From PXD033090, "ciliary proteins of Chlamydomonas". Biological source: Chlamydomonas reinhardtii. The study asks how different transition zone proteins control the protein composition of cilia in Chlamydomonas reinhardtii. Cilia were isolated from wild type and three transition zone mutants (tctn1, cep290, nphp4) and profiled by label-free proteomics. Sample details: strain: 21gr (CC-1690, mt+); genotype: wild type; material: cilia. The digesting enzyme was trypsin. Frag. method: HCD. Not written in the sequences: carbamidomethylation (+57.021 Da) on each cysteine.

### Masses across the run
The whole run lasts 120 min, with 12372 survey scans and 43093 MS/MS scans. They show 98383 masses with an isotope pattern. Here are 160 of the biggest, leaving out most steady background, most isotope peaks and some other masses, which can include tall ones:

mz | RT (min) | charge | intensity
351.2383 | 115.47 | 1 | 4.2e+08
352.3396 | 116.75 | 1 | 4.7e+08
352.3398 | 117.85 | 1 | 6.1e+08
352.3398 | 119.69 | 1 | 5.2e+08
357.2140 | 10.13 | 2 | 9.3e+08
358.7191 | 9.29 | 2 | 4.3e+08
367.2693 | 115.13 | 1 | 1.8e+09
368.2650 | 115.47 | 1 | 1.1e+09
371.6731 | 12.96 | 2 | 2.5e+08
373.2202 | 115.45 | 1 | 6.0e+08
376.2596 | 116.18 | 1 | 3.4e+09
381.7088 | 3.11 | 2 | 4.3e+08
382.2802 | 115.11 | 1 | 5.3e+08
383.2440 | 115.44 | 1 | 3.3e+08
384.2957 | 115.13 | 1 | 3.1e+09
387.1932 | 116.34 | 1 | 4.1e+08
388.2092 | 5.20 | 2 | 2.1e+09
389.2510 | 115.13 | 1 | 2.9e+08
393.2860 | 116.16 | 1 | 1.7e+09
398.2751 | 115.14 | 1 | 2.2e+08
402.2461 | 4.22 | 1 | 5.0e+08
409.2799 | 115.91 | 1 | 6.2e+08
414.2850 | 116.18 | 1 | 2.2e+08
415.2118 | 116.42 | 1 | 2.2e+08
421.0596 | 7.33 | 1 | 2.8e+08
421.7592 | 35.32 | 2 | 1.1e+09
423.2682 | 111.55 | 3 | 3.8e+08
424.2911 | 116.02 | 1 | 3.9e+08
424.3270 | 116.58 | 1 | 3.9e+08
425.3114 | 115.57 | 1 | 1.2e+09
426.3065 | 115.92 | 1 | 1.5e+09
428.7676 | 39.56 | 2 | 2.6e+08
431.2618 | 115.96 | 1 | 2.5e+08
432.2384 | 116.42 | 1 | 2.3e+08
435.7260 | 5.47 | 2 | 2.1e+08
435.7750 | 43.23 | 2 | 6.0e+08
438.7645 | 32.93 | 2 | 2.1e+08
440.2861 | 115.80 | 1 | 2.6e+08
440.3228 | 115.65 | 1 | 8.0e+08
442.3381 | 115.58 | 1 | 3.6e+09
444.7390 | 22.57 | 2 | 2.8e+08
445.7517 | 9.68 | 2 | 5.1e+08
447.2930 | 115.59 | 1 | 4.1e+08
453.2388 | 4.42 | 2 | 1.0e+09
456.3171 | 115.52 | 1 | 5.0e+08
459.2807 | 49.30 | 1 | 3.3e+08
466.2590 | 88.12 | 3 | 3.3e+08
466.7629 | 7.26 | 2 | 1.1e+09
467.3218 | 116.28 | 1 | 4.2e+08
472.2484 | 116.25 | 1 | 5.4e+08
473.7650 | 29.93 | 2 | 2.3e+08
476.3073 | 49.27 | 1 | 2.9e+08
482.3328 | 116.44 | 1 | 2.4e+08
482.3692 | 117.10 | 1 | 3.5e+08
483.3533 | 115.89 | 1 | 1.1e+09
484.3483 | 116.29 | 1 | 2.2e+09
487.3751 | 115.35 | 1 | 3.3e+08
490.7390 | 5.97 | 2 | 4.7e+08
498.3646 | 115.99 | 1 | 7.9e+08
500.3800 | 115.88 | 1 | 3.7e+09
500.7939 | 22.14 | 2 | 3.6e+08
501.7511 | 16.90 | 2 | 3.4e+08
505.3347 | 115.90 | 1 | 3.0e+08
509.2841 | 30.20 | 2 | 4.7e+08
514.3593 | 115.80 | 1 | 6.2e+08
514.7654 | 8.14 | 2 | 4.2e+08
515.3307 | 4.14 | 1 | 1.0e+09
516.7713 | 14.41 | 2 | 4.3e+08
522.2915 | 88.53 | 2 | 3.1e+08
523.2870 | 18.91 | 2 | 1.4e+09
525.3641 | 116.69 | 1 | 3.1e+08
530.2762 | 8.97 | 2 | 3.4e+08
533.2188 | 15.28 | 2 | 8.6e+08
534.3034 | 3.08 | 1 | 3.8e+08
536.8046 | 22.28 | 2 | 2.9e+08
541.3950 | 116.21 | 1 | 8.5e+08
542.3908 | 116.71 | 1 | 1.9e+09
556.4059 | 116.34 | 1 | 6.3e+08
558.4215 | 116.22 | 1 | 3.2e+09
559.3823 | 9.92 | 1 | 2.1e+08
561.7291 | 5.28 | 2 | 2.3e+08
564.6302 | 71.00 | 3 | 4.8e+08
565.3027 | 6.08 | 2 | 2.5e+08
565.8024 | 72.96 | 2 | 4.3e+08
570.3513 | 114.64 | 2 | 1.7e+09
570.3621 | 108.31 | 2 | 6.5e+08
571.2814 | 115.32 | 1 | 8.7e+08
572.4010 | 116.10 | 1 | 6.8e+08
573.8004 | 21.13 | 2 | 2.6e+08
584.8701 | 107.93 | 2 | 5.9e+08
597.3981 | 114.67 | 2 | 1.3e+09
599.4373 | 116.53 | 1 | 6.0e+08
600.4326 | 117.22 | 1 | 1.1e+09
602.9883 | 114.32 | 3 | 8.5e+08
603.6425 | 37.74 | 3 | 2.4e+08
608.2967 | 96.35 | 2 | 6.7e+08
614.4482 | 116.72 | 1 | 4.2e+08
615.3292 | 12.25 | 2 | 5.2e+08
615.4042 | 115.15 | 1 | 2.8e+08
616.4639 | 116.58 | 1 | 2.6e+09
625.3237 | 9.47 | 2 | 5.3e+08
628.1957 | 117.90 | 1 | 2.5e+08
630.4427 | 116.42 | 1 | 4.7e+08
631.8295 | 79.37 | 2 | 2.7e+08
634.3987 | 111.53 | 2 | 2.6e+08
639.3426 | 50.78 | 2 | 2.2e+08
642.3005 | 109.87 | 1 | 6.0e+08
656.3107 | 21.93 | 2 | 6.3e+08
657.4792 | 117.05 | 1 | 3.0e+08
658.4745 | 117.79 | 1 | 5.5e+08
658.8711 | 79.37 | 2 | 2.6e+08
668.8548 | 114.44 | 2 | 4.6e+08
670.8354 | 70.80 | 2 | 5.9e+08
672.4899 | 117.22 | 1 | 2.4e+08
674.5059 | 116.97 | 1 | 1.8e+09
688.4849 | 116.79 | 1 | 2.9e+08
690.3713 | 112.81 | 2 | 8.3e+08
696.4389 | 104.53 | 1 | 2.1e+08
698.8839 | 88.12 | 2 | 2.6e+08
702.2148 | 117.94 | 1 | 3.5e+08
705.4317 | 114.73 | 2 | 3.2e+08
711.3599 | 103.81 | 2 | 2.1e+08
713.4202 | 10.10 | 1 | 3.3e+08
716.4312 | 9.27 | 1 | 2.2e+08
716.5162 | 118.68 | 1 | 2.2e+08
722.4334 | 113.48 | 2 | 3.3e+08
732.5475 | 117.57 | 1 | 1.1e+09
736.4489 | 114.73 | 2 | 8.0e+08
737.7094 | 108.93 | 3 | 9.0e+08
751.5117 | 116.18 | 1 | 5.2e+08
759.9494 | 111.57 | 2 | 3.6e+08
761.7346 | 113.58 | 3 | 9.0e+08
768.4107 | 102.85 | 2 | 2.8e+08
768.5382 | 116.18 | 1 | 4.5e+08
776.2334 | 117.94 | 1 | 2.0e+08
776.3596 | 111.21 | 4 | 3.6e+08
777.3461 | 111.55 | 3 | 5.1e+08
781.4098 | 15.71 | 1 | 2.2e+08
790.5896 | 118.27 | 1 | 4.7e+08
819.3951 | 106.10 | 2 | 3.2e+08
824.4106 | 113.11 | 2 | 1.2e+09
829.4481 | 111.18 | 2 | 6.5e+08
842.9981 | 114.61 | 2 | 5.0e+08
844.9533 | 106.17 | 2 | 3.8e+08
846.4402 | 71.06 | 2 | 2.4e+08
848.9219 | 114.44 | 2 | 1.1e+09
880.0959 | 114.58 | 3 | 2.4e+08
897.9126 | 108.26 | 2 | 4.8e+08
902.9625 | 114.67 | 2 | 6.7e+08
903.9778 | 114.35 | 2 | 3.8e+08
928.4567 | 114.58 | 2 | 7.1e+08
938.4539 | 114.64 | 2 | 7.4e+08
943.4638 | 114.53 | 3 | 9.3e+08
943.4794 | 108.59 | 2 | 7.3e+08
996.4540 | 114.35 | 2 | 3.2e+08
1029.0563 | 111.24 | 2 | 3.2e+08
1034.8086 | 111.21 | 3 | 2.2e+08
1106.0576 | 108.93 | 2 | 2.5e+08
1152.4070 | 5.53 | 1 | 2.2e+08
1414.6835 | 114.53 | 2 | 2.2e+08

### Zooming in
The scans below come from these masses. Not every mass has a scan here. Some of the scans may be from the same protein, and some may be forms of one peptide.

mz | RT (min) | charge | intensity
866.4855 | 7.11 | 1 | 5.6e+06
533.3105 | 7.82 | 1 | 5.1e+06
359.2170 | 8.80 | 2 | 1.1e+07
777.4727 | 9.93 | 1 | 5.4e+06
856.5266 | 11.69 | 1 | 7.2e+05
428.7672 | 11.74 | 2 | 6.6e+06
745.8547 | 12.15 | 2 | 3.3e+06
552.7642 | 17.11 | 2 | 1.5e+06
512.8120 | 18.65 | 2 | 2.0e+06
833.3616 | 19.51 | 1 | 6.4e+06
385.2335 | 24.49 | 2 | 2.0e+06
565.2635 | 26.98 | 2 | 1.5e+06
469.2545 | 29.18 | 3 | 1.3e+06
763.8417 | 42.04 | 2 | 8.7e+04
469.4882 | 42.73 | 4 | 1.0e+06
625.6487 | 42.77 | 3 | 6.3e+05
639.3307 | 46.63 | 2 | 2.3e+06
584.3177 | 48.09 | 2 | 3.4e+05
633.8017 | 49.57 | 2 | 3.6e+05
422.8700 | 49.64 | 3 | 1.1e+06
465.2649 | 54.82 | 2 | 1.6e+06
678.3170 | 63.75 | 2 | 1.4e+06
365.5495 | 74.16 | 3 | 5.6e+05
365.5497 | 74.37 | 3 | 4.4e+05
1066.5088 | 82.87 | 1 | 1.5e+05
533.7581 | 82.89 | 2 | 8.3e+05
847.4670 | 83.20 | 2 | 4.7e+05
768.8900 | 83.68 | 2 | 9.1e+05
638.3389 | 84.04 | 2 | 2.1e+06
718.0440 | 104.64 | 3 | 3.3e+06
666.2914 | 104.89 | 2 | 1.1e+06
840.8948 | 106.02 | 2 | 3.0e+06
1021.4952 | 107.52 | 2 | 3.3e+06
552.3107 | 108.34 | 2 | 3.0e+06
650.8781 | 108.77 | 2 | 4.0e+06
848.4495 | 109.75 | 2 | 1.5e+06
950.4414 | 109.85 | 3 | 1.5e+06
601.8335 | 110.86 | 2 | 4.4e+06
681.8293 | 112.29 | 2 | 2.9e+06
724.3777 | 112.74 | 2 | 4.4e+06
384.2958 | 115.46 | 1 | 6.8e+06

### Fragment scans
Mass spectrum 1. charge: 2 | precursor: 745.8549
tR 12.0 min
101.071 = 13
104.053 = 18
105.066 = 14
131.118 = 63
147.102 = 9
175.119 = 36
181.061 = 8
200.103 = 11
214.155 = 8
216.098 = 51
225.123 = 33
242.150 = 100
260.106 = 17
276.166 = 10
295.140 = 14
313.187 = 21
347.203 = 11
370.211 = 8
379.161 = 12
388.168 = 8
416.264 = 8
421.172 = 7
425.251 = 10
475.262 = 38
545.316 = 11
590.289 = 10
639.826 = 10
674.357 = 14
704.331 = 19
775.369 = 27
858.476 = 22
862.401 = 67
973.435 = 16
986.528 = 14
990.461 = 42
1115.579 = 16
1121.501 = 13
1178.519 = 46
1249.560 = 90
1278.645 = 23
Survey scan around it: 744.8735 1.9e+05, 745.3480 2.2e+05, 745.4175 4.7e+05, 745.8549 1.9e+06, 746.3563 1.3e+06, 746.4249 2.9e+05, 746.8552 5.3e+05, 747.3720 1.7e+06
Possible peptides:
1. LQAGMQSANDQATR | 0.99
Protein: Cilia- and flagella-associated protein 43 (CFAP43, A8JAF2)
Fragment ions:
ion	m/z
y1	175.119
y2	276.166
y3	347.203
y4	475.262
y5	590.289
y6	704.331
y7	775.369
y8	862.401
y9	990.461
y10	1121.501
y11	1178.519
y12	1249.560
b2	242.150
b3	313.187
b4	370.211
y9-NH3	973.435
b2-NH3	225.123
a2	214.155
int. QA	200.103
int. QS	216.098
int. MQ	260.106
Q immonium	101.071
M immonium	104.053

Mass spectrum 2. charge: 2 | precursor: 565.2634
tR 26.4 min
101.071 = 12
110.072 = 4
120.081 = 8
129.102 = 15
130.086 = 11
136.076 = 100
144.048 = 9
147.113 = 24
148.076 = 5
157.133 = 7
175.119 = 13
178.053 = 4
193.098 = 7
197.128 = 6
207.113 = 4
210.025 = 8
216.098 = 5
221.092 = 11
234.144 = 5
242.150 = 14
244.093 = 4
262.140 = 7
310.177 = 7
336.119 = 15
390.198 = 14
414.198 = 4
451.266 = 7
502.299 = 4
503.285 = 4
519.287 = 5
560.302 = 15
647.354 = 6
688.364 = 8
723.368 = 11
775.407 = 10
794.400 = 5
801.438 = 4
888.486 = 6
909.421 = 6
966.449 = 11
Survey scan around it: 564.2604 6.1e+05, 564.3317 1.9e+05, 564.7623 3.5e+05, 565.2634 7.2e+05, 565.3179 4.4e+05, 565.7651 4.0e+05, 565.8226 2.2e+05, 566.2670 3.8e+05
Possible peptides:
1. YGDAYGLGADK | 0.99
Protein: Cilia- and flagella-associated protein 43 (CFAP43, A8JAF2)
Fragment ions:
ion	m/z
y1	147.113
y2	262.140
y4	390.198
y5	503.285
y6	560.302
y7	723.368
y8	794.400
y9	909.421
y10	966.449
b2	221.092
b3	336.119
y1-H2O	129.102
y1-NH3	130.086
a2	193.098
int. LGA	242.150
int. GDA	244.093
Y immonium	136.076

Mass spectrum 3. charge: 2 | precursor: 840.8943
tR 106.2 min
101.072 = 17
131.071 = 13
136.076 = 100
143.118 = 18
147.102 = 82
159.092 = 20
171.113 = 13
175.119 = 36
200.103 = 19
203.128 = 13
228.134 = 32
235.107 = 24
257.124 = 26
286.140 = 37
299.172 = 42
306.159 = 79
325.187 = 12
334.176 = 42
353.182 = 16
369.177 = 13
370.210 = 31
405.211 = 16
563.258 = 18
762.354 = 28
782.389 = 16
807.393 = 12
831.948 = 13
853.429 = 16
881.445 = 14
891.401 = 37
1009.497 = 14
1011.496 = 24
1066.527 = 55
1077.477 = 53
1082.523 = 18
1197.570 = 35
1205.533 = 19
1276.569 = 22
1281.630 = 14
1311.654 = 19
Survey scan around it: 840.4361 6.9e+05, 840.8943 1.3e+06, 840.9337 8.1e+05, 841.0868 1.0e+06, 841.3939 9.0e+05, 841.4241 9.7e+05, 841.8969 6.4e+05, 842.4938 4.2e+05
Possible peptides:
1. GIYAAQWEAQAADMR | 0.99
Protein: Cilia- and flagella-associated protein 43 (CFAP43, A8JAF2)
Fragment ions:
ion	m/z
y1	175.119
y2	306.159
y5	563.258
y7	762.354
y8	891.401
y9	1077.477
y10	1205.533
y11	1276.569
b2	171.113
b3	334.176
b4	405.211
a2	143.118
int. AQ	200.103
int. YA	235.107
Q immonium	101.072
Y immonium	136.076
W immonium	159.092
Likely interfering peptide: LNAALMGGAASTFATQR, 2+, precursor 840.44. Ions: b2 228.134, b3 299.172, b4 370.210, y8 881.445, y11 1066.527, y12 1197.570

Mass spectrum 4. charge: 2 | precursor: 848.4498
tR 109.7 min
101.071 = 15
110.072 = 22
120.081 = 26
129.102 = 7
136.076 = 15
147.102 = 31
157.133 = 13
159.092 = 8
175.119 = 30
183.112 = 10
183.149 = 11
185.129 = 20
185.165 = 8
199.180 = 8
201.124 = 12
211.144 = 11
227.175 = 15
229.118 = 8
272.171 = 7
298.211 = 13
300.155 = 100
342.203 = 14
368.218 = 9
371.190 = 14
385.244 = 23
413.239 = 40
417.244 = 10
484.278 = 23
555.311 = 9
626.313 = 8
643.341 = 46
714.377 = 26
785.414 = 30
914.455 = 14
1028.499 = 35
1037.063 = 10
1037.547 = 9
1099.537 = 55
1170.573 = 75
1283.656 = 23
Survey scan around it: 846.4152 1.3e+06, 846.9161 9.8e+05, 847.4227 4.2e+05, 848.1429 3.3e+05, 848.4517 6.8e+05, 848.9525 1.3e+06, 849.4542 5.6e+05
Possible peptides:
1. IADLLAANEAAPELER | 0.99
Protein: Cilia- and flagella-associated protein 43 (CFAP43, A8JAF2)
Fragment ions:
ion	m/z
y1	175.119
y3	417.244
y5	643.341
y6	714.377
y7	785.414
y8	914.455
y9	1028.499
y10	1099.537
y11	1170.573
y12	1283.656
b2	185.129
b3	300.155
b4	413.239
y5-NH3	626.313
a2	157.133
a4	385.244
int. LL-CO	199.180
int. DL-CO	201.124
int. LL	227.175
int. DL	229.118
int. LLA	298.211
int. DLL	342.203

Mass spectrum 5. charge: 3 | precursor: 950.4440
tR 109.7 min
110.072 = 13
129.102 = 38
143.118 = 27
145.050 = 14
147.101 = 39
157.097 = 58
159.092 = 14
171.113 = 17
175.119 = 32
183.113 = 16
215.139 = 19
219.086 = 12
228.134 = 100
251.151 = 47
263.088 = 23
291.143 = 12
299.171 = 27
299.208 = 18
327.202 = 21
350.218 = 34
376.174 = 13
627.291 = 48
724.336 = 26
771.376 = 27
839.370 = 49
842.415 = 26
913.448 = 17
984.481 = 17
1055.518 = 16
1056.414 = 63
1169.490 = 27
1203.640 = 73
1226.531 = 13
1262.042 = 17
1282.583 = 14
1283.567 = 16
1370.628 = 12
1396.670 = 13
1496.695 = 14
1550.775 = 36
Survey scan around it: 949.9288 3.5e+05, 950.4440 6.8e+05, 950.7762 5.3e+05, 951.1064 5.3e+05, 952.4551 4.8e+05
Possible peptides:
1. GVAVASAECGGADHATLLLGCPDGTMYR | 0.90
Protein: Cilia- and flagella-associated protein 43 (CFAP43, A8JAF2)
Fragment ions:
ion	m/z
y1	175.119
y5	627.291
y7	839.370
y9	1056.414
y10	1169.490
y11	1282.583
y13	1496.695
y23 2+	1226.531
y24 2+	1262.042
y27 2+	1396.670
b2	157.097
b3	228.134
b4	327.202
a2	129.102
a4	299.208
int. VA-CO	143.118
int. VA	171.113
int. TL	215.139
H immonium	110.072

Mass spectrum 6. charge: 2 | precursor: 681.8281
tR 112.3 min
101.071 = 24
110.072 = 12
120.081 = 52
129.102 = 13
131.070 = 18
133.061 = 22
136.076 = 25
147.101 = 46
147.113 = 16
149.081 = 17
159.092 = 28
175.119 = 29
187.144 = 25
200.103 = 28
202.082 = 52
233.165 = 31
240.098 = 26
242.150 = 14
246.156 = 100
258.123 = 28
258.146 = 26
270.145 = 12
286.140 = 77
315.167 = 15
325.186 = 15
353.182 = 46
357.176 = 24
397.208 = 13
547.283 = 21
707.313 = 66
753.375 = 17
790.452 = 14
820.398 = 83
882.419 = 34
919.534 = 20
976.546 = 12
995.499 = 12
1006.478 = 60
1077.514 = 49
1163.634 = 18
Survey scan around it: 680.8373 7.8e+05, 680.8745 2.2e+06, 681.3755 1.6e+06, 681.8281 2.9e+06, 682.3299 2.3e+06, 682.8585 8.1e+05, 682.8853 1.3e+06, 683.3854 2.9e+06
Possible peptides:
1. DGIAWLCSVDAR | 0.99
Protein: Cilia- and flagella-associated protein 43 (CFAP43, A8JAF2)
Fragment ions:
ion	m/z
y1	175.119
y2	246.156
y5	547.283
y6	707.313
y7	820.398
y8	1006.478
y9	1077.514
b3	286.140
b4	357.176
a3	258.146
int. GIA	242.150
int. AW	258.123
W immonium	159.092

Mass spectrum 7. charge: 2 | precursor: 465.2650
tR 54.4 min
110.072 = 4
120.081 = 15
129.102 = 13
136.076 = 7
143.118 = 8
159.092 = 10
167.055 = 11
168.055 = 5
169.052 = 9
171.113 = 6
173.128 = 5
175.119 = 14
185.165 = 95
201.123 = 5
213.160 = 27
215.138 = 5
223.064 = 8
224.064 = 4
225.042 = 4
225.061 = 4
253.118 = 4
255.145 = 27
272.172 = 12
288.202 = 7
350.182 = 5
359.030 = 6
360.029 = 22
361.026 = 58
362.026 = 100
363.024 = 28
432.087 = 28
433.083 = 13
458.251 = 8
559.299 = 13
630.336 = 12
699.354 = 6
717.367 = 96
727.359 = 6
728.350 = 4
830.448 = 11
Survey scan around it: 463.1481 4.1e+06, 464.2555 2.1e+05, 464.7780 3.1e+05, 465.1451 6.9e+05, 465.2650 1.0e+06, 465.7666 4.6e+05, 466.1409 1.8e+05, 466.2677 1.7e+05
Possible peptides:
1. VLSATWPR | 0.99
Protein: Cilia- and flagella-associated protein 43 (CFAP43, A8JAF2)
Fragment ions:
ion	m/z
y1	175.119
y2	272.172
y3	458.251
y4	559.299
y5	630.336
y6	717.367
y7	830.448
b2	213.160
y2-NH3	255.145
y6-H2O	699.354
y6-H2O 2+	350.182
a2	185.165
int. LS-CO	173.128
int. LS	201.123
W immonium	159.092

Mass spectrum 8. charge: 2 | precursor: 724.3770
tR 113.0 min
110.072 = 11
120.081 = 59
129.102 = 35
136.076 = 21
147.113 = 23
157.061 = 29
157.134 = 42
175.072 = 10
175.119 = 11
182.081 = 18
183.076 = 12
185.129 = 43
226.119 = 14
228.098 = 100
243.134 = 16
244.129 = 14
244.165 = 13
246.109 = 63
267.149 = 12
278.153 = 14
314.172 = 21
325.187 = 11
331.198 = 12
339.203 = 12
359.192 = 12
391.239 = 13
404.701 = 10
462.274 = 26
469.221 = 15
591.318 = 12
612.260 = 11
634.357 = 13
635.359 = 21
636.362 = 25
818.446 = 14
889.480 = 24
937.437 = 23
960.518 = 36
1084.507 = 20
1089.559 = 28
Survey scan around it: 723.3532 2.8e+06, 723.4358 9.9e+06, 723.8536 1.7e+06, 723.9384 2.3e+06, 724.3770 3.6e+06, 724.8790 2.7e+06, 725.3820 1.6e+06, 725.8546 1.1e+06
Possible peptides:
1. SSALEAANLEALMK | 0.99
Protein: Cilia- and flagella-associated protein 43 (CFAP43, A8JAF2)
Fragment ions:
ion	m/z
y1	147.113
y2	278.153
y3	391.239
y4	462.274
y5	591.318
y7	818.446
y8	889.480
y9	960.518
y10	1089.559
b2	175.072
b3	246.109
b4	359.192
y1-H2O	129.102
b2-H2O	157.061
b3-H2O	228.098
a4	331.198
int. AL-CO	157.134
int. AL	185.129
int. LE	243.134
int. ALE	314.172

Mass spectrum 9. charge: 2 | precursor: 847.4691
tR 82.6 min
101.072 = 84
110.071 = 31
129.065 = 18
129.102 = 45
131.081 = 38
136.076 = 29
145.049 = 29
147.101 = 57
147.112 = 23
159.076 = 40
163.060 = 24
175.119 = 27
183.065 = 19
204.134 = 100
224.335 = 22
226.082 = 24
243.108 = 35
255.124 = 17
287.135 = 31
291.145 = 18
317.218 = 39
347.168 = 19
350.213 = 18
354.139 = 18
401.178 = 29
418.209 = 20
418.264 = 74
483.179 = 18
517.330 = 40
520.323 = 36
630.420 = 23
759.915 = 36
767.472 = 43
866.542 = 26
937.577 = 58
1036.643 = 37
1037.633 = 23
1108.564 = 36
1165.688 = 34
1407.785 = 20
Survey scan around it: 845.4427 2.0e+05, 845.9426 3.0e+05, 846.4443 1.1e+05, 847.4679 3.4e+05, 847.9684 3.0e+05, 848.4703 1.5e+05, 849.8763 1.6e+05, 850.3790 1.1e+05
Possible peptides:
1. SAQNQEVAVHLVTLGK | 0.99
Protein: Cilia- and flagella-associated protein 43 (CFAP43, A8JAF2)
Fragment ions:
ion	m/z
y1	147.112
y2	204.134
y3	317.218
y4	418.264
y5	517.330
y6	630.420
y7	767.472
y8	866.542
y9	937.577
y10	1036.643
y11	1165.688
y13	1407.785
b2	159.076
b3	287.135
b4	401.178
y1-H2O	129.102
y14-NH3 2+	759.915
a2	131.081
int. QN	243.108
Q immonium	101.072
H immonium	110.071

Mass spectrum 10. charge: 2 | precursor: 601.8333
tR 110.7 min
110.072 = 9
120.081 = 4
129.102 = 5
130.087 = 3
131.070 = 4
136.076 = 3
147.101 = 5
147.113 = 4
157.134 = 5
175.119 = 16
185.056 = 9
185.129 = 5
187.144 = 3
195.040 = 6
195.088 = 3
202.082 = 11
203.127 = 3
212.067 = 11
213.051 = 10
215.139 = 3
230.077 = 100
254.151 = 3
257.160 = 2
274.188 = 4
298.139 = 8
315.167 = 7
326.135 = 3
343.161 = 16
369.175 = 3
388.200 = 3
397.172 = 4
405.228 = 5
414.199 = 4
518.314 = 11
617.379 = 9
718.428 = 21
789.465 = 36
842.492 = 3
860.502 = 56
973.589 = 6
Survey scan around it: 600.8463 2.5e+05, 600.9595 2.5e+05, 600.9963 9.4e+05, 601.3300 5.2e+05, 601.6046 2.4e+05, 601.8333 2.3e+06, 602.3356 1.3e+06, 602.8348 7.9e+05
Possible peptides:
1. DNIAATVLMVR | 0.99
Protein: Cilia- and flagella-associated protein 43 (CFAP43, A8JAF2)
Fragment ions:
ion	m/z
y1	175.119
y2	274.188
y3	405.228
y4	518.314
y5	617.379
y6	718.428
y7	789.465
y8	860.502
y9	973.589
b2	230.077
b3	343.161
b4	414.199
y2-NH3	257.160
y3-NH3	388.200
y8-H2O	842.492
b2-H2O	212.067
b2-NH3	213.051
b3-NH3	326.135
b4-NH3	397.172
a2	202.082
a3	315.167
int. IA-CO	157.134
int. IA	185.129

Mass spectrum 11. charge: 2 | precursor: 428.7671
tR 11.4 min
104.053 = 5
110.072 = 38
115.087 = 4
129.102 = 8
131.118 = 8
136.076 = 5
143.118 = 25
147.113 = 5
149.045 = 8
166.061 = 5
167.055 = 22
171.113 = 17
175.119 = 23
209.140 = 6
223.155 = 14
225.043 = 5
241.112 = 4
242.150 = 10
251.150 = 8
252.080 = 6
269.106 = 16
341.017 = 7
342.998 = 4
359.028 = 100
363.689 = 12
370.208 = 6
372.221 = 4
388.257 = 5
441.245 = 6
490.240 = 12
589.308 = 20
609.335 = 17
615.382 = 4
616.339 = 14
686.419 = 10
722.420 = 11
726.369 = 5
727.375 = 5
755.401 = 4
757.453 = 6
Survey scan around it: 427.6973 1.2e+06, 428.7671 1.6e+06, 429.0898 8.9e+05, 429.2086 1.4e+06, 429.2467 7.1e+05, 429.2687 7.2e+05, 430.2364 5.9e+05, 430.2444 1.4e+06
Possible peptides:
1. VAAVQAAVK | 0.85
2. other | 0.15
Protein: Cilia- and flagella-associated protein 43 (CFAP43, A8JAF2)
Fragment ions:
ion	m/z
y1	147.113
y4	388.257
y6	615.382
y7	686.419
y8	757.453
b2	171.113
b3	242.150
y1-H2O	129.102
a2	143.118

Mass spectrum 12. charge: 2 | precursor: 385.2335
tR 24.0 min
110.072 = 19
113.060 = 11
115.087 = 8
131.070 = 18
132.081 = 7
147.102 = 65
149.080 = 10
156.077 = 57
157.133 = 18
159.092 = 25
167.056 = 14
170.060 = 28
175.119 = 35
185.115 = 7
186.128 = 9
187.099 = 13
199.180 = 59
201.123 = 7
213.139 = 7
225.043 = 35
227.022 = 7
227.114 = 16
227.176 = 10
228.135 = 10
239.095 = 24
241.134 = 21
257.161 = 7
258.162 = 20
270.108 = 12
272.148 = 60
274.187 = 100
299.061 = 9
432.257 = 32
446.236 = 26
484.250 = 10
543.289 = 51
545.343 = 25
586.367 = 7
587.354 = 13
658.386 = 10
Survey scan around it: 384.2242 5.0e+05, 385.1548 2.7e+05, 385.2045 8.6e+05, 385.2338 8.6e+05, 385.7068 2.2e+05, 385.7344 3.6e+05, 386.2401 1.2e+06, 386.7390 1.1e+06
Possible peptides:
1. LLPGDVR | 0.70
2. other | 0.30
Protein: Cilia- and flagella-associated protein 43 (CFAP43, A8JAF2), if the peptide is right
Fragment ions:
ion	m/z
y1	175.119
y2	274.187
y4	446.236
y5	543.289
y5 2+	272.148
b2	227.176
y2-NH3	257.161
a2	199.180
int. PGD	270.108

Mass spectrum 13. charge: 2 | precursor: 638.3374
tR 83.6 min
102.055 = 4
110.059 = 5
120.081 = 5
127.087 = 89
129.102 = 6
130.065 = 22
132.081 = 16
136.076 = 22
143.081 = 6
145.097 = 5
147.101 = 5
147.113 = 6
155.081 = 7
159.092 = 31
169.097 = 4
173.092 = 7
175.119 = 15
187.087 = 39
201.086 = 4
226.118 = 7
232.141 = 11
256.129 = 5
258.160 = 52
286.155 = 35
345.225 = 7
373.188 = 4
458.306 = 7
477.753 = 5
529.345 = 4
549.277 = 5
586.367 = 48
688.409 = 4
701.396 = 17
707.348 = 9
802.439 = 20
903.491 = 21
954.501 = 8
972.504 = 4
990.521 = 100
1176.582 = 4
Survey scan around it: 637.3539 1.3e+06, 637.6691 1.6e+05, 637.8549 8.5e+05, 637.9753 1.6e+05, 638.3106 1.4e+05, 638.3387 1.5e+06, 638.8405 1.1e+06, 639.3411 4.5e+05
Possible peptides:
1. VWSTTDGALLGR | 0.99
Protein: Cilia- and flagella-associated protein 43 (CFAP43, A8JAF2)
Fragment ions:
ion	m/z
y1	175.119
y2	232.141
y3	345.225
y4	458.306
y5	529.345
y6	586.367
y7	701.396
y8	802.439
y9	903.491
y10	990.521
b2	286.155
b3	373.188
y10-H2O	972.504
a2	258.160
W immonium	159.092

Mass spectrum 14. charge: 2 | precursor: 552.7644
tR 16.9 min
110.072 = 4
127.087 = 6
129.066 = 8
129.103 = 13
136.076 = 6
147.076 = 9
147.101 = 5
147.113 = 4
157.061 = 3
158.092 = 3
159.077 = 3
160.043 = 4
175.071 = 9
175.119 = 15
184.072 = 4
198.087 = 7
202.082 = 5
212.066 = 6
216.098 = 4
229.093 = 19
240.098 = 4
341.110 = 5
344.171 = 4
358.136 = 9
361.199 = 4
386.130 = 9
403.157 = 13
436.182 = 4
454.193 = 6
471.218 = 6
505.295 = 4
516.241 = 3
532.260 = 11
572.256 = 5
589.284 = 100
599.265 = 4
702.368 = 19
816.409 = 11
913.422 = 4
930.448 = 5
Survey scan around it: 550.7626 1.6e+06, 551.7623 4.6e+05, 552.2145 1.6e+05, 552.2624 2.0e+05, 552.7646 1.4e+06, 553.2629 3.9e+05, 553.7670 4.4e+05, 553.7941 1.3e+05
Possible peptides: unidentified

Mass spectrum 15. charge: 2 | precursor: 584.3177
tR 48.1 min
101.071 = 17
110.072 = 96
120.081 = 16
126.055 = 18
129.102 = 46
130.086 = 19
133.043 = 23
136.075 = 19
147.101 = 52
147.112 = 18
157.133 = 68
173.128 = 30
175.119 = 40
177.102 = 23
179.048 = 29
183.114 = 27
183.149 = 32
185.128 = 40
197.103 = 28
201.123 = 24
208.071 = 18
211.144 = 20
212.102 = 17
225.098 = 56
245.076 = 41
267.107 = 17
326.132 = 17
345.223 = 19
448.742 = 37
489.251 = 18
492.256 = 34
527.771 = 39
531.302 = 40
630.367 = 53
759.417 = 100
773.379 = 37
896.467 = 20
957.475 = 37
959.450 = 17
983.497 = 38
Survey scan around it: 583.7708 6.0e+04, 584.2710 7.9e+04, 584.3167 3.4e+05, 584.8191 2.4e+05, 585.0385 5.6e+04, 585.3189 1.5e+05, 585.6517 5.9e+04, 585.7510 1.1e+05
Possible peptides:
1. ALSHEVWLGR | 0.99
Protein: Cilia- and flagella-associated protein 43 (CFAP43, A8JAF2)
Fragment ions:
ion	m/z
y1	175.119
y3	345.223
y4	531.302
y5	630.367
y6	759.417
y7	896.467
y7 2+	448.742
y8	983.497
y8 2+	492.256
b2	185.128
a2	157.133
int. LS-CO	173.128
int. LS-H2O	183.114
int. SH-CO	197.103
int. LS	201.123
int. SH	225.098
int. HE	267.107
H immonium	110.072

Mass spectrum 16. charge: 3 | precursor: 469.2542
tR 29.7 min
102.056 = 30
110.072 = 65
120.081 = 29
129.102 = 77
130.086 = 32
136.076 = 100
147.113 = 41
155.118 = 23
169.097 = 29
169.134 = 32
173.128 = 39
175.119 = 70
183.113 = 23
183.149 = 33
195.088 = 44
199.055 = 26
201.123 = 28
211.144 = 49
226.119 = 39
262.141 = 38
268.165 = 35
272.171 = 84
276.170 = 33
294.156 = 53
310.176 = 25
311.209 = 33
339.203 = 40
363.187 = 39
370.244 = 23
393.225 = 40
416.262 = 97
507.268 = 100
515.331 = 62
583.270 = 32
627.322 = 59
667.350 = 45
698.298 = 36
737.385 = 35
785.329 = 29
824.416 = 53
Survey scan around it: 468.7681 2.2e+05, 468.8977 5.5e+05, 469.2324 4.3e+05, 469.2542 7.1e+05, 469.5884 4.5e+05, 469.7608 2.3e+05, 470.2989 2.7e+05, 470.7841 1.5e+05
Possible peptides:
1. KVAAYDNEVQLR | 0.90
Protein: Cilia- and flagella-associated protein 43 (CFAP43, A8JAF2)
Fragment ions:
ion	m/z
y1	175.119
y3	416.262
y4	515.331
b4	370.244
b2-NH3	211.144
E immonium	102.056
Y immonium	136.076
Likely interfering peptide: HGVVNLSDGYTDK, 3+, precursor 468.90. Ions: y1 147.113, b2 195.088, y2 262.141, b3 294.156, y3 363.187, b4 393.225, b5 507.268, y5 583.270, y6 698.298, y7 785.329

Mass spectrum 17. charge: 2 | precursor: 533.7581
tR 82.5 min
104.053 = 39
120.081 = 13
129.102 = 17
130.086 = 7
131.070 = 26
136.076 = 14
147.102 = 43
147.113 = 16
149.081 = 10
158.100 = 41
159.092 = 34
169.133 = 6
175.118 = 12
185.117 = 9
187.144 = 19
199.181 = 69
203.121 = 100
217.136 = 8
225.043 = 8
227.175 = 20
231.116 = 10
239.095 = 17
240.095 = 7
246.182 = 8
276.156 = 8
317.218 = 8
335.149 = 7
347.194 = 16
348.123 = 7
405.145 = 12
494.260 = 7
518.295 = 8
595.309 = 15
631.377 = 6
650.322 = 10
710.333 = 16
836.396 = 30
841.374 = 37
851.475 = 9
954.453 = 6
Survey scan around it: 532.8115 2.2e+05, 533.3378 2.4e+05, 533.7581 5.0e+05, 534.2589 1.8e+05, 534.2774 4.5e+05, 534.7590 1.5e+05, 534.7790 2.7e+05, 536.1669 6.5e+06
Possible peptides:
1. MVWDSMAVK | 0.99
Protein: Cilia- and flagella-associated protein 43 (CFAP43, A8JAF2)
Fragment ions:
ion	m/z
y1	147.113
y2	246.182
y3	317.218
y6	650.322
y7	836.396
b2	231.116
y1-H2O	129.102
y1-NH3	130.086
a2	203.121
int. DSMA	405.145
M immonium	104.053
W immonium	159.092

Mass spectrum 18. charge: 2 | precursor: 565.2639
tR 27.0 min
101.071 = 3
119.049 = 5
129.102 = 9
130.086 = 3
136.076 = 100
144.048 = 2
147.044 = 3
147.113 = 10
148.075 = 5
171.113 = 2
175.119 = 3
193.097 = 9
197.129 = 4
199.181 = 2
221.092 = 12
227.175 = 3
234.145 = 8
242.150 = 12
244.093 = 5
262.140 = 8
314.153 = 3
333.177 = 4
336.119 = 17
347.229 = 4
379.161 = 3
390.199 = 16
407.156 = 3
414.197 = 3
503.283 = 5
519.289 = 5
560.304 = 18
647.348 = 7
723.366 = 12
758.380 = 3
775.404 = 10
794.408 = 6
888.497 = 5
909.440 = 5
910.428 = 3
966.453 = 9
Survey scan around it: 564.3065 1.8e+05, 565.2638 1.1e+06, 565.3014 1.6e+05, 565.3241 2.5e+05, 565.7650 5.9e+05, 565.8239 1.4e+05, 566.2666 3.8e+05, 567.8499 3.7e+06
Same precursor as scan 2. Shared peaks include scan 2's y2, y4, y5, y6, y7, y8, y9 and y10.
Possible peptides:
1. YGDAYGLGADK | 0.99
Protein: Cilia- and flagella-associated protein 43 (CFAP43, A8JAF2)
Fragment ions:
ion	m/z
y1	147.113
y2	262.140
y3	333.177
y4	390.199
y5	503.283
y6	560.304
y7	723.366
y8	794.408
y9	909.440
y10	966.453
b2	221.092
b3	336.119
b4	407.156
y1-H2O	129.102
y1-NH3	130.086
a2	193.097
a4	379.161
int. GL	171.113
int. LGA	242.150
int. GDA	244.093
Y immonium	136.076

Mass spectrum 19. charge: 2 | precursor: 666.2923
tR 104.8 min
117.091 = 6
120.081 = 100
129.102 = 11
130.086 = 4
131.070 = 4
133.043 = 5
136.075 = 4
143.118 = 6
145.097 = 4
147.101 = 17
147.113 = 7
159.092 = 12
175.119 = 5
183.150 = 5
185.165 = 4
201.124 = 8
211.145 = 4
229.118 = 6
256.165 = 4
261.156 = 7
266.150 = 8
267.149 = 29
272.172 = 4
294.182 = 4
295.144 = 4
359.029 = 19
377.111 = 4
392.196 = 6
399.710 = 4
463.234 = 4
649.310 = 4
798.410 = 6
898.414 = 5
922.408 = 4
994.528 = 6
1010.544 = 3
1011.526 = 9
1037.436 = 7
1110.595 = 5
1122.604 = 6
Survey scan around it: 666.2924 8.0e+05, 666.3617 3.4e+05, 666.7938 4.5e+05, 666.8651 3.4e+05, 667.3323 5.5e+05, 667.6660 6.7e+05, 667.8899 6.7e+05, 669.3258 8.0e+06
Possible peptides:
1. FFDSADWAMNK | 0.99
Protein: Negatively light-regulated protein (CHLRE_06g307200v5, A8IMV0)
Fragment ions:
ion	m/z
y1	147.113
y2	261.156
y3	392.196
y4	463.234
y5	649.310
y8	922.408
y9	1037.436
b2	295.144
y1-H2O	129.102
y1-NH3	130.086
a2	267.149
F immonium	120.081
W immonium	159.092

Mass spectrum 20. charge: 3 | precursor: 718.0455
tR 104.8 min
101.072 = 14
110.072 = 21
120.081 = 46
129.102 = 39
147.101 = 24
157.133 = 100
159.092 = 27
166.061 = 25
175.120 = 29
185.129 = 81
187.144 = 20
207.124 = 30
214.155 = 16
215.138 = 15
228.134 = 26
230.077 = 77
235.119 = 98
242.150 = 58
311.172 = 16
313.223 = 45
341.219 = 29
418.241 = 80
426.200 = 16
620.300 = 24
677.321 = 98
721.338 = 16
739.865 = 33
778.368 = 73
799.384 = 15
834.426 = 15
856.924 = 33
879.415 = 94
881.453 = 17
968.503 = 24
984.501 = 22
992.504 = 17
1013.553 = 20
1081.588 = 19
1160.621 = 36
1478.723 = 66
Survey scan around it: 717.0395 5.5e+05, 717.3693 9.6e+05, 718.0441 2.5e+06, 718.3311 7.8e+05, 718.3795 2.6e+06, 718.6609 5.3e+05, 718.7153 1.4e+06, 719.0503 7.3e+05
Possible peptides:
1. LAGVVPHPGGGAFLTTGSDGSVR | 0.99
Protein: Cilia- and flagella-associated protein 43 (CFAP43, A8JAF2)
Fragment ions:
ion	m/z
y1	175.120
y4	418.241
y6	620.300
y7	677.321
y8	778.368
y9	879.415
y10	992.504
y16	1478.723
y16 2+	739.865
y18 2+	856.924
y21 2+	984.501
b2	185.129
b3	242.150
b4	341.219
b12	1013.553
b13	1160.621
y17-H2O 2+	799.384
a2	157.133
a3	214.155
a4	313.223
int. LT-CO	187.144
int. PH-CO	207.124
int. LT	215.138
int. AGV	228.134
int. PH	235.119
H immonium	110.072
F immonium	120.081

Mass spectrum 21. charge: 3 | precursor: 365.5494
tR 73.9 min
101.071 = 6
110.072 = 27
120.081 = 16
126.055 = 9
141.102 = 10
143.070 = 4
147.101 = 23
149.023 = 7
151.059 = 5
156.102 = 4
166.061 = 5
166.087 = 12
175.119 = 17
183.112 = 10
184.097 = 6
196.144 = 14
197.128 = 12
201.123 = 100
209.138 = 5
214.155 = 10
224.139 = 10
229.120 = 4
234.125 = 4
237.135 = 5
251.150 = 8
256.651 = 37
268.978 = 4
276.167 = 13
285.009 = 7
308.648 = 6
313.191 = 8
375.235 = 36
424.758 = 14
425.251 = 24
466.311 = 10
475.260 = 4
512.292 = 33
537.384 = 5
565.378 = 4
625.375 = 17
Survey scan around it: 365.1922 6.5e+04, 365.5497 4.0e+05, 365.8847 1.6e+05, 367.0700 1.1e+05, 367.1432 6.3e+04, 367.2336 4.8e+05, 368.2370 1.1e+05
Possible peptides:
1. DLQLLHVTR | 0.99
Protein: Cilia- and flagella-associated protein 43 (CFAP43, A8JAF2)
Fragment ions:
ion	m/z
y1	175.119
y2	276.167
y3	375.235
y4	512.292
y4 2+	256.651
y5	625.375
y5 2+	313.191
b2	229.120
y7-H2O 2+	424.758
y7-NH3 2+	425.251
a2	201.123
int. HV-CO	209.138
int. HV	237.135
int. LH	251.150
Q immonium	101.071
H immonium	110.072

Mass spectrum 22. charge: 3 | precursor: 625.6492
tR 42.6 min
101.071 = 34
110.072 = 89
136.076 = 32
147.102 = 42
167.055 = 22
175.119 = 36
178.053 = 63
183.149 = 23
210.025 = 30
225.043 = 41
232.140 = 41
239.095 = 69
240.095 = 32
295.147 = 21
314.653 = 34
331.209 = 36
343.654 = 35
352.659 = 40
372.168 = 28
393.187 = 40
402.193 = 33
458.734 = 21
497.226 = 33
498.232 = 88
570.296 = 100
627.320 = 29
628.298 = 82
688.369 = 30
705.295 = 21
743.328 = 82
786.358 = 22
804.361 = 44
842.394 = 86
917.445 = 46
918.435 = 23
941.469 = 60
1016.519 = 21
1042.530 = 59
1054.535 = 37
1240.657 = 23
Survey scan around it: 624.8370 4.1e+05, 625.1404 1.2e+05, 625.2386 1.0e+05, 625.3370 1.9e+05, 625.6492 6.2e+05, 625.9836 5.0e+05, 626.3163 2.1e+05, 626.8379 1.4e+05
Possible peptides:
1. QGGGPTHSVLVVDCHVGR | 0.99
Protein: Cilia- and flagella-associated protein 43 (CFAP43, A8JAF2)
Fragment ions:
ion	m/z
y1	175.119
y2	232.140
y3	331.209
y5	628.298
y5 2+	314.653
y6	743.328
y6 2+	372.168
y7	842.394
y8	941.469
y9	1054.535
y11	1240.657
b6	498.232
b8-NH3	705.295
b8-H2O 2+	352.659
b9-NH3	804.361
b9-H2O 2+	402.193
b10-NH3	917.445
b10-H2O 2+	458.734
b11-NH3	1016.519
a1	101.071
int. GPTH	393.187
H immonium	110.072

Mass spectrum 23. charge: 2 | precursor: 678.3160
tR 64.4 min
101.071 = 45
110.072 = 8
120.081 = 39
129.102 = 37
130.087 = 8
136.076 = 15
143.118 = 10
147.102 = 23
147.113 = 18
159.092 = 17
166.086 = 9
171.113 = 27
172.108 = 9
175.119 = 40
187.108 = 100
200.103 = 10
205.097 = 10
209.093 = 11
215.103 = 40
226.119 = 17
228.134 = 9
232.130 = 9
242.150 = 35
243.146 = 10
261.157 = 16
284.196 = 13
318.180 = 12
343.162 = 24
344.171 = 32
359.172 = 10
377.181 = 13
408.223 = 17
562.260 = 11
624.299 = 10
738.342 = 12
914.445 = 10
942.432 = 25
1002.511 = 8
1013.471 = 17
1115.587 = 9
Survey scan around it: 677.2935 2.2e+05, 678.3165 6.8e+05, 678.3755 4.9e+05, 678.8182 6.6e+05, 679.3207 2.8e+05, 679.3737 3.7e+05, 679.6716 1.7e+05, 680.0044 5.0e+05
Possible peptides:
1. DVQAGFNTDFNK | 0.99
Protein: Cilia- and flagella-associated protein 43 (CFAP43, A8JAF2)
Fragment ions:
ion	m/z
y1	147.113
y2	261.157
y3	408.223
y5	624.299
y6	738.342
y8	942.432
y9	1013.471
b2	215.103
b3	343.162
y1-H2O	129.102
y1-NH3	130.087
y2-H2O	243.146
y10-H2O 2+	562.260
a2	187.108
int. QA-CO	172.108
int. QA	200.103
int. GF	205.097
int. VQ	228.134
Q immonium	101.071
F immonium	120.081

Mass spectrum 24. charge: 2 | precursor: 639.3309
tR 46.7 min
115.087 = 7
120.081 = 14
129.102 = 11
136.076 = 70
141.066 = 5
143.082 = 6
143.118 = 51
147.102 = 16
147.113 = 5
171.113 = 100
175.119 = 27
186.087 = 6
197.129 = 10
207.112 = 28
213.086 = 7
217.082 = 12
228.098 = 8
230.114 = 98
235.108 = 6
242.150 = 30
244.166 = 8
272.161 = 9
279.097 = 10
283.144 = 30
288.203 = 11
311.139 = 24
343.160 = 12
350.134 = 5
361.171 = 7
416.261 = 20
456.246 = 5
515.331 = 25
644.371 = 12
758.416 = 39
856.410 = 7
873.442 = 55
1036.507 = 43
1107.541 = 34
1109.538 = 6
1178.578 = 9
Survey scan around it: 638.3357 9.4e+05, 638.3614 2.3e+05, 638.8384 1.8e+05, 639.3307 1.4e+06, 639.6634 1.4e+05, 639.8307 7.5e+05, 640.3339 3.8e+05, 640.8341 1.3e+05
Relative to scan 16, this peptide measures about 128.09 Da lighter. The peaks in common include scan 16's y1, y3 and y4. Shifted by that mass: that scan's b4 to 242.150 (b3 here).
Possible peptides:
1. VAAYDNEVQLR | 0.99
Protein: Cilia- and flagella-associated protein 43 (CFAP43, A8JAF2)
Fragment ions:
ion	m/z
y1	175.119
y2	288.203
y3	416.261
y4	515.331
y5	644.371
y6	758.416
y7	873.442
y8	1036.507
y9	1107.541
y10	1178.578
b2	171.113
b3	242.150
y7-NH3	856.410
a2	143.118
int. AA-CO	115.087
int. AA	143.082
int. AY-CO	207.112
int. AY	235.108
int. YD	279.097
int. NEV	343.160
int. AYD	350.134
Y immonium	136.076

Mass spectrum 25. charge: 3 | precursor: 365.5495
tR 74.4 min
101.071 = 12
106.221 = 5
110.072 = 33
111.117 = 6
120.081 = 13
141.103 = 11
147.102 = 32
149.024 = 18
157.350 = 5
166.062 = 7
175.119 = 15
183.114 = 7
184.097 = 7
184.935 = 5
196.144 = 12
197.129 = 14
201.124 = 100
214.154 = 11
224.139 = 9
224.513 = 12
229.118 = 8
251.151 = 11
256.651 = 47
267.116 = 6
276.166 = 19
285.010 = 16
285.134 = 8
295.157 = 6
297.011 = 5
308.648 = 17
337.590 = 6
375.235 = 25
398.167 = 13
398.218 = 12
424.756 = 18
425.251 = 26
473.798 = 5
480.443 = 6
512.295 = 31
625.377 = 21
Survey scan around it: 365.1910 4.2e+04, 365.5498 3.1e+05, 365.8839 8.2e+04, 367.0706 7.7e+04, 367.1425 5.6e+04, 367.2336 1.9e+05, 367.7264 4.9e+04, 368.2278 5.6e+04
The same precursor as scan 21. The peaks in common include scan 21's b2, y1, y2, y3, y4, y4 2+ and y5.
Possible peptides:
1. DLQLLHVTR | 0.99
Protein: Cilia- and flagella-associated protein 43 (CFAP43, A8JAF2)
Fragment ions:
ion	m/z
y1	175.119
y2	276.166
y3	375.235
y4	512.295
y4 2+	256.651
y5	625.377
b2	229.118
y7-H2O 2+	424.756
y7-NH3 2+	425.251
a2	201.124
int. LH	251.151
Q immonium	101.071
H immonium	110.072

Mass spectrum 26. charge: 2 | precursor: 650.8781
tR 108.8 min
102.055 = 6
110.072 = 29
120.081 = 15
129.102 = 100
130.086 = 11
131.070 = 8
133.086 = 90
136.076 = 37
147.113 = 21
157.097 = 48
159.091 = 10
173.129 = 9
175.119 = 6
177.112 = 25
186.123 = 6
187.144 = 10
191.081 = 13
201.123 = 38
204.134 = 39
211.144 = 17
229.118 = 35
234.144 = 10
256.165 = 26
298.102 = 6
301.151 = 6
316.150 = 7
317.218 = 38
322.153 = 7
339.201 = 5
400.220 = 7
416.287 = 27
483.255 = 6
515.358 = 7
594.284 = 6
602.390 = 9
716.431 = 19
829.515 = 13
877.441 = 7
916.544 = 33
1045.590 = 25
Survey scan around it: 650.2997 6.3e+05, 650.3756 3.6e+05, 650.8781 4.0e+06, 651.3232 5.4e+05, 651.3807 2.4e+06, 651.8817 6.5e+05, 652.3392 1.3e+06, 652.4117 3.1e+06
Possible peptides:
1. GVVESLNSVVLGK | 0.99
Protein: Cilia- and flagella-associated protein 43 (CFAP43, A8JAF2)
Fragment ions:
ion	m/z
y1	147.113
y2	204.134
y3	317.218
y4	416.287
y5	515.358
y6	602.390
y7	716.431
y8	829.515
y9	916.544
y10	1045.590
b2	157.097
b3	256.165
y1-NH3	130.086
y2-H2O	186.123
a2	129.102
int. SL-CO	173.129
int. SL	201.123
int. VE	229.118
int. NSV	301.151
int. VES	316.150
int. NSVV	400.220
E immonium	102.055

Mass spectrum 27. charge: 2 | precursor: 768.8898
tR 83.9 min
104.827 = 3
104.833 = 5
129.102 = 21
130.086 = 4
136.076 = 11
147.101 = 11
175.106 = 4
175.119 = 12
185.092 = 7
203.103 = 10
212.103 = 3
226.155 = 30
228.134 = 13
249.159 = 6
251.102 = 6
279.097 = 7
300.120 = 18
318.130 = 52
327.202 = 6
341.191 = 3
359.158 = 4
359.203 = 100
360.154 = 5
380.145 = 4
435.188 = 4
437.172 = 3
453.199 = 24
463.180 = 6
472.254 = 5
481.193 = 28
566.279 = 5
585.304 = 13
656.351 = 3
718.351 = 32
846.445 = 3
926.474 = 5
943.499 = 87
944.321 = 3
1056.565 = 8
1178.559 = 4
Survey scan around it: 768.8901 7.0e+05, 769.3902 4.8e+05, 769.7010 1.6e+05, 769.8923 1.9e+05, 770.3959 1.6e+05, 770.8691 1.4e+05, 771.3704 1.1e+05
Possible peptides: unassigned

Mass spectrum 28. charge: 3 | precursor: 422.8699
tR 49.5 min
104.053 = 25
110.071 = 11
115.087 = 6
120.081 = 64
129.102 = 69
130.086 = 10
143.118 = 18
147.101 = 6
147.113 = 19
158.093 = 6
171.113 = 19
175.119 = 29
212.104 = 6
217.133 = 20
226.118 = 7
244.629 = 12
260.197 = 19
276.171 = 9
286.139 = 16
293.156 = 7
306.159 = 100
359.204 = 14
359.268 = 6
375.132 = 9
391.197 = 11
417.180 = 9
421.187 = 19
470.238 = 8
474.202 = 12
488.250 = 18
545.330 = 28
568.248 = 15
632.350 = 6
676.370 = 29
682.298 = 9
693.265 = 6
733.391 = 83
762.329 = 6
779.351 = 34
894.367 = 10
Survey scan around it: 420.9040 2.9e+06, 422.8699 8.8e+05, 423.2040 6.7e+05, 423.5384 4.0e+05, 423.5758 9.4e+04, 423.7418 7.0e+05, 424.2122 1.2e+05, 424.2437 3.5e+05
Possible peptides:
1. PFKDPNFDMR | 0.90
Fragment ions:
ion	m/z
y1	175.119
y2	306.159
y3	421.187
y5	682.298
y6	779.351
b4	488.250
b4 2+	244.629
b5 2+	293.156
y1-NH3	158.093
y6-NH3	762.329
b4-H2O	470.238
a2	217.133
int. PN	212.104
int. FK	276.171
int. FKD	391.197
int. DPNF	474.202
M immonium	104.053
F immonium	120.081
Likely interfering peptide: LGMGEVIK, 2+, precursor 423.74. Ions: y1 147.113, b2 171.113, y2 260.197, y3 359.268, y5 545.330, y6 676.370, y7 733.391

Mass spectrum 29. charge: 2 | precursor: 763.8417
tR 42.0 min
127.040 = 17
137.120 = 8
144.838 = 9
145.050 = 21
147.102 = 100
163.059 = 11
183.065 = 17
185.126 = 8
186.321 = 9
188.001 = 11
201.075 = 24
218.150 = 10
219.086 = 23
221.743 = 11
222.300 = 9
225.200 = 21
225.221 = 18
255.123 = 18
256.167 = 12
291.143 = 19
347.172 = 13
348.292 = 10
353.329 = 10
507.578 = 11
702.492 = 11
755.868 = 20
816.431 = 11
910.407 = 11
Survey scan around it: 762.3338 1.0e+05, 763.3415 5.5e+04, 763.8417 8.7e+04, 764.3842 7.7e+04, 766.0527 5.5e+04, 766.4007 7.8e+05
Possible peptides: not identified

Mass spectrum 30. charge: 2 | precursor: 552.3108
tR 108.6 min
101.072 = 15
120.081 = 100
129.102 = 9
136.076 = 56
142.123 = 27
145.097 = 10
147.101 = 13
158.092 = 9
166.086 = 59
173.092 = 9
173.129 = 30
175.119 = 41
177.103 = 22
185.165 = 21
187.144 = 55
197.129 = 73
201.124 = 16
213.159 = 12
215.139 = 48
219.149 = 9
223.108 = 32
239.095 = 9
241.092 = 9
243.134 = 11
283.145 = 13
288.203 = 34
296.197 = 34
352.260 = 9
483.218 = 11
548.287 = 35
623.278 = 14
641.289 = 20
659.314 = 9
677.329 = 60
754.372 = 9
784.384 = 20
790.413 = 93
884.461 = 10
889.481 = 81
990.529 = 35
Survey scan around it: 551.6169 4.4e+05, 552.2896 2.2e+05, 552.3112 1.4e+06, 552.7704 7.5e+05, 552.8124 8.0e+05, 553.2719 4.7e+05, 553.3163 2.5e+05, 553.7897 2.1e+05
Possible peptides:
1. ITVLEMELR | 0.99
Protein: Cilia- and flagella-associated protein 43 (CFAP43, A8JAF2)
Fragment ions:
ion	m/z
y1	175.119
y2	288.203
y4	548.287
y5	677.329
y6	790.413
y7	889.481
y8	990.529
b2	215.139
y1-NH3	158.092
y5-H2O	659.314
b2-H2O	197.129
b3-H2O	296.197
a2	187.144
int. TV-CO	173.129
int. VL-CO	185.165
int. TV	201.124
int. VL	213.159
int. LE	243.134

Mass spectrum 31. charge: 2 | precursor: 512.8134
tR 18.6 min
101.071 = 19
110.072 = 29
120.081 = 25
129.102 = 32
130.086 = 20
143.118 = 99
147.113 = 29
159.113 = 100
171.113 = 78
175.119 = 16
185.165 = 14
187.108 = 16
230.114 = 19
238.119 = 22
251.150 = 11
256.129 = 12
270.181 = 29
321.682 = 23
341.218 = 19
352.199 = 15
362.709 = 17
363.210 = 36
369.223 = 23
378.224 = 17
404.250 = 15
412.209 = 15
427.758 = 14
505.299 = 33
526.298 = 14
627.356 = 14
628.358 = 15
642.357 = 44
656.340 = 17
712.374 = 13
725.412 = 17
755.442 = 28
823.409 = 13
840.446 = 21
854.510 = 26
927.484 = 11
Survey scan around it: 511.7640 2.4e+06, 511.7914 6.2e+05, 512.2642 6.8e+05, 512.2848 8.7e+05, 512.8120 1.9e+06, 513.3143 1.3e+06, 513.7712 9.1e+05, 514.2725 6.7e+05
Possible peptides:
1. AVVLHTLGSK | 0.99
Protein: Cilia- and flagella-associated protein 43 (CFAP43, A8JAF2)
Fragment ions:
ion	m/z
y1	147.113
y4	404.250
y5	505.299
y6	642.357
y6 2+	321.682
y7	755.442
y7 2+	378.224
y8	854.510
y8 2+	427.758
b2	171.113
b3	270.181
y1-H2O	129.102
y1-NH3	130.086
y7-H2O 2+	369.223
a2	143.118
int. LH	251.150
int. LHT	352.199
H immonium	110.072

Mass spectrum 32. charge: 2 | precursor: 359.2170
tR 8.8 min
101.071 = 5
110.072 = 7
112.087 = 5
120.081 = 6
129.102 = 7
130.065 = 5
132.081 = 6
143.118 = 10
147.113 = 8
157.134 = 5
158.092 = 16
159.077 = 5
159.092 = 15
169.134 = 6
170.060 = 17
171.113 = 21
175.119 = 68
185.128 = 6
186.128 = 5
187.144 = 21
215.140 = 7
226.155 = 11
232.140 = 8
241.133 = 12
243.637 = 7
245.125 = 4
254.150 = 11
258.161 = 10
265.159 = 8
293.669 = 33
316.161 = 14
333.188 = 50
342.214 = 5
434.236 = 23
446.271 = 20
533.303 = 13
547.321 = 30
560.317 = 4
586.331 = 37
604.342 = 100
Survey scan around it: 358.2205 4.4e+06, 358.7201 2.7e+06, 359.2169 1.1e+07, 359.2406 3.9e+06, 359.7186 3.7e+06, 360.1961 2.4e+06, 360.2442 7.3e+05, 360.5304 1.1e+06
Possible peptides:
1. IASITGR | 0.95
Protein: ABC transporter domain-containing protein (CHLRE_12g527100v5, A0A2K3D4J6)
Fragment ions:
ion	m/z
y1	175.119
y2	232.140
y3	333.188
y4	446.271
y5	533.303
y6	604.342
b2	185.128
y1-NH3	158.092
y3-NH3	316.161
y6-H2O	586.331
y6-H2O 2+	293.669
b3-H2O	254.150
a2	157.134
int. AS	159.077
int. IT-CO	187.144
int. IT	215.140
R-NH3 immonium	112.087

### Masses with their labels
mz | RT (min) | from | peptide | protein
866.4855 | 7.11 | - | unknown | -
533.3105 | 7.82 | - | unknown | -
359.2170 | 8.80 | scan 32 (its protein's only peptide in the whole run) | IASITGR | ABC transporter domain-containing protein (A0A2K3D4J6) (rests on one peptide)
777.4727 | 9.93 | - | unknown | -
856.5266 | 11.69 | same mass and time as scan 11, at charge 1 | VAAVQAAVK | CFAP43
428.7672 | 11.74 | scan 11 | VAAVQAAVK | CFAP43
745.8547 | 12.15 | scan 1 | LQAGMQSANDQATR | CFAP43
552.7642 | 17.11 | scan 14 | unknown | -
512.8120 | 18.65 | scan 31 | AVVLHTLGSK | CFAP43
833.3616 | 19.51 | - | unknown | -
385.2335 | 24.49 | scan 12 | LLPGDVR (uncertain) | CFAP43, if the peptide is right
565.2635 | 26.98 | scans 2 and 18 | YGDAYGLGADK | CFAP43
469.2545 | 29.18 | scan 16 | KVAAYDNEVQLR | CFAP43
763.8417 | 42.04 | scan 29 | unknown | -
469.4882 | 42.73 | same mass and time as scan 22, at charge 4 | QGGGPTHSVLVVDCHVGR | CFAP43
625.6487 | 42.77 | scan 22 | QGGGPTHSVLVVDCHVGR | CFAP43
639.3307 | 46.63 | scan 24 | VAAYDNEVQLR | CFAP43
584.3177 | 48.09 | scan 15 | ALSHEVWLGR | CFAP43
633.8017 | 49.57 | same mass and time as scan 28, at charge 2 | PFKDPNFDMR | -
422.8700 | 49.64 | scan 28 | PFKDPNFDMR | -
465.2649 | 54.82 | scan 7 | VLSATWPR | CFAP43
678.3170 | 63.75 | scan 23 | DVQAGFNTDFNK | CFAP43
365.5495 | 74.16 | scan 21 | DLQLLHVTR | CFAP43
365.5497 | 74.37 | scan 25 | DLQLLHVTR | CFAP43
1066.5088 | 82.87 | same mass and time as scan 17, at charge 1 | MVWDSMAVK | CFAP43
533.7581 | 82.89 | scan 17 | MVWDSMAVK | CFAP43
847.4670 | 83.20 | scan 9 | SAQNQEVAVHLVTLGK | CFAP43
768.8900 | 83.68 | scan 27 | unknown | -
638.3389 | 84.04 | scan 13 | VWSTTDGALLGR | CFAP43
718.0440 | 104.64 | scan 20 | LAGVVPHPGGGAFLTTGSDGSVR | CFAP43
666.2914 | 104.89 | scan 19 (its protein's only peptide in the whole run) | FFDSADWAMNK | Negatively light-regulated protein (A8IMV0) (rests on one peptide)
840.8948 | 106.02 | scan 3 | GIYAAQWEAQAADMR | CFAP43
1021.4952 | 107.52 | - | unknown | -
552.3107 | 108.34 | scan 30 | ITVLEMELR | CFAP43
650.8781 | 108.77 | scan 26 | GVVESLNSVVLGK | CFAP43
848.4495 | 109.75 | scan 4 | IADLLAANEAAPELER | CFAP43
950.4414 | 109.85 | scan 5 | GVAVASAECGGADHATLLLGCPDGTMYR | CFAP43
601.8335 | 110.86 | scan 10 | DNIAATVLMVR | CFAP43
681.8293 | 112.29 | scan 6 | DGIAWLCSVDAR | CFAP43
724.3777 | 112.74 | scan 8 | SSALEAANLEALMK | CFAP43
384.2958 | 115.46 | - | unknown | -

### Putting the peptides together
- Scans 1, 2, 3, 4, 5, 6, 7, 8, 9, 10, 11, 13, 15, 16, 17, 18, 20, 21, 22, 23, 24, 25, 26, 30 and 31: 23 peptides of Cilia- and flagella-associated protein 43 (CFAP43, A8JAF2). These scans cover residues 31-40, 351-360, 366-393, 400-452, 536-547, 565-572, 657-667, 797-812, 836-844, 860-868, 934-945, 997-1007, 1119-1127, 1454-1465, 1492-1504, 1521-1535, 1545-1553, 1566-1579, 1607-1622 and 1630-1643 of its 1719 residues. Scan 12 may belong here too.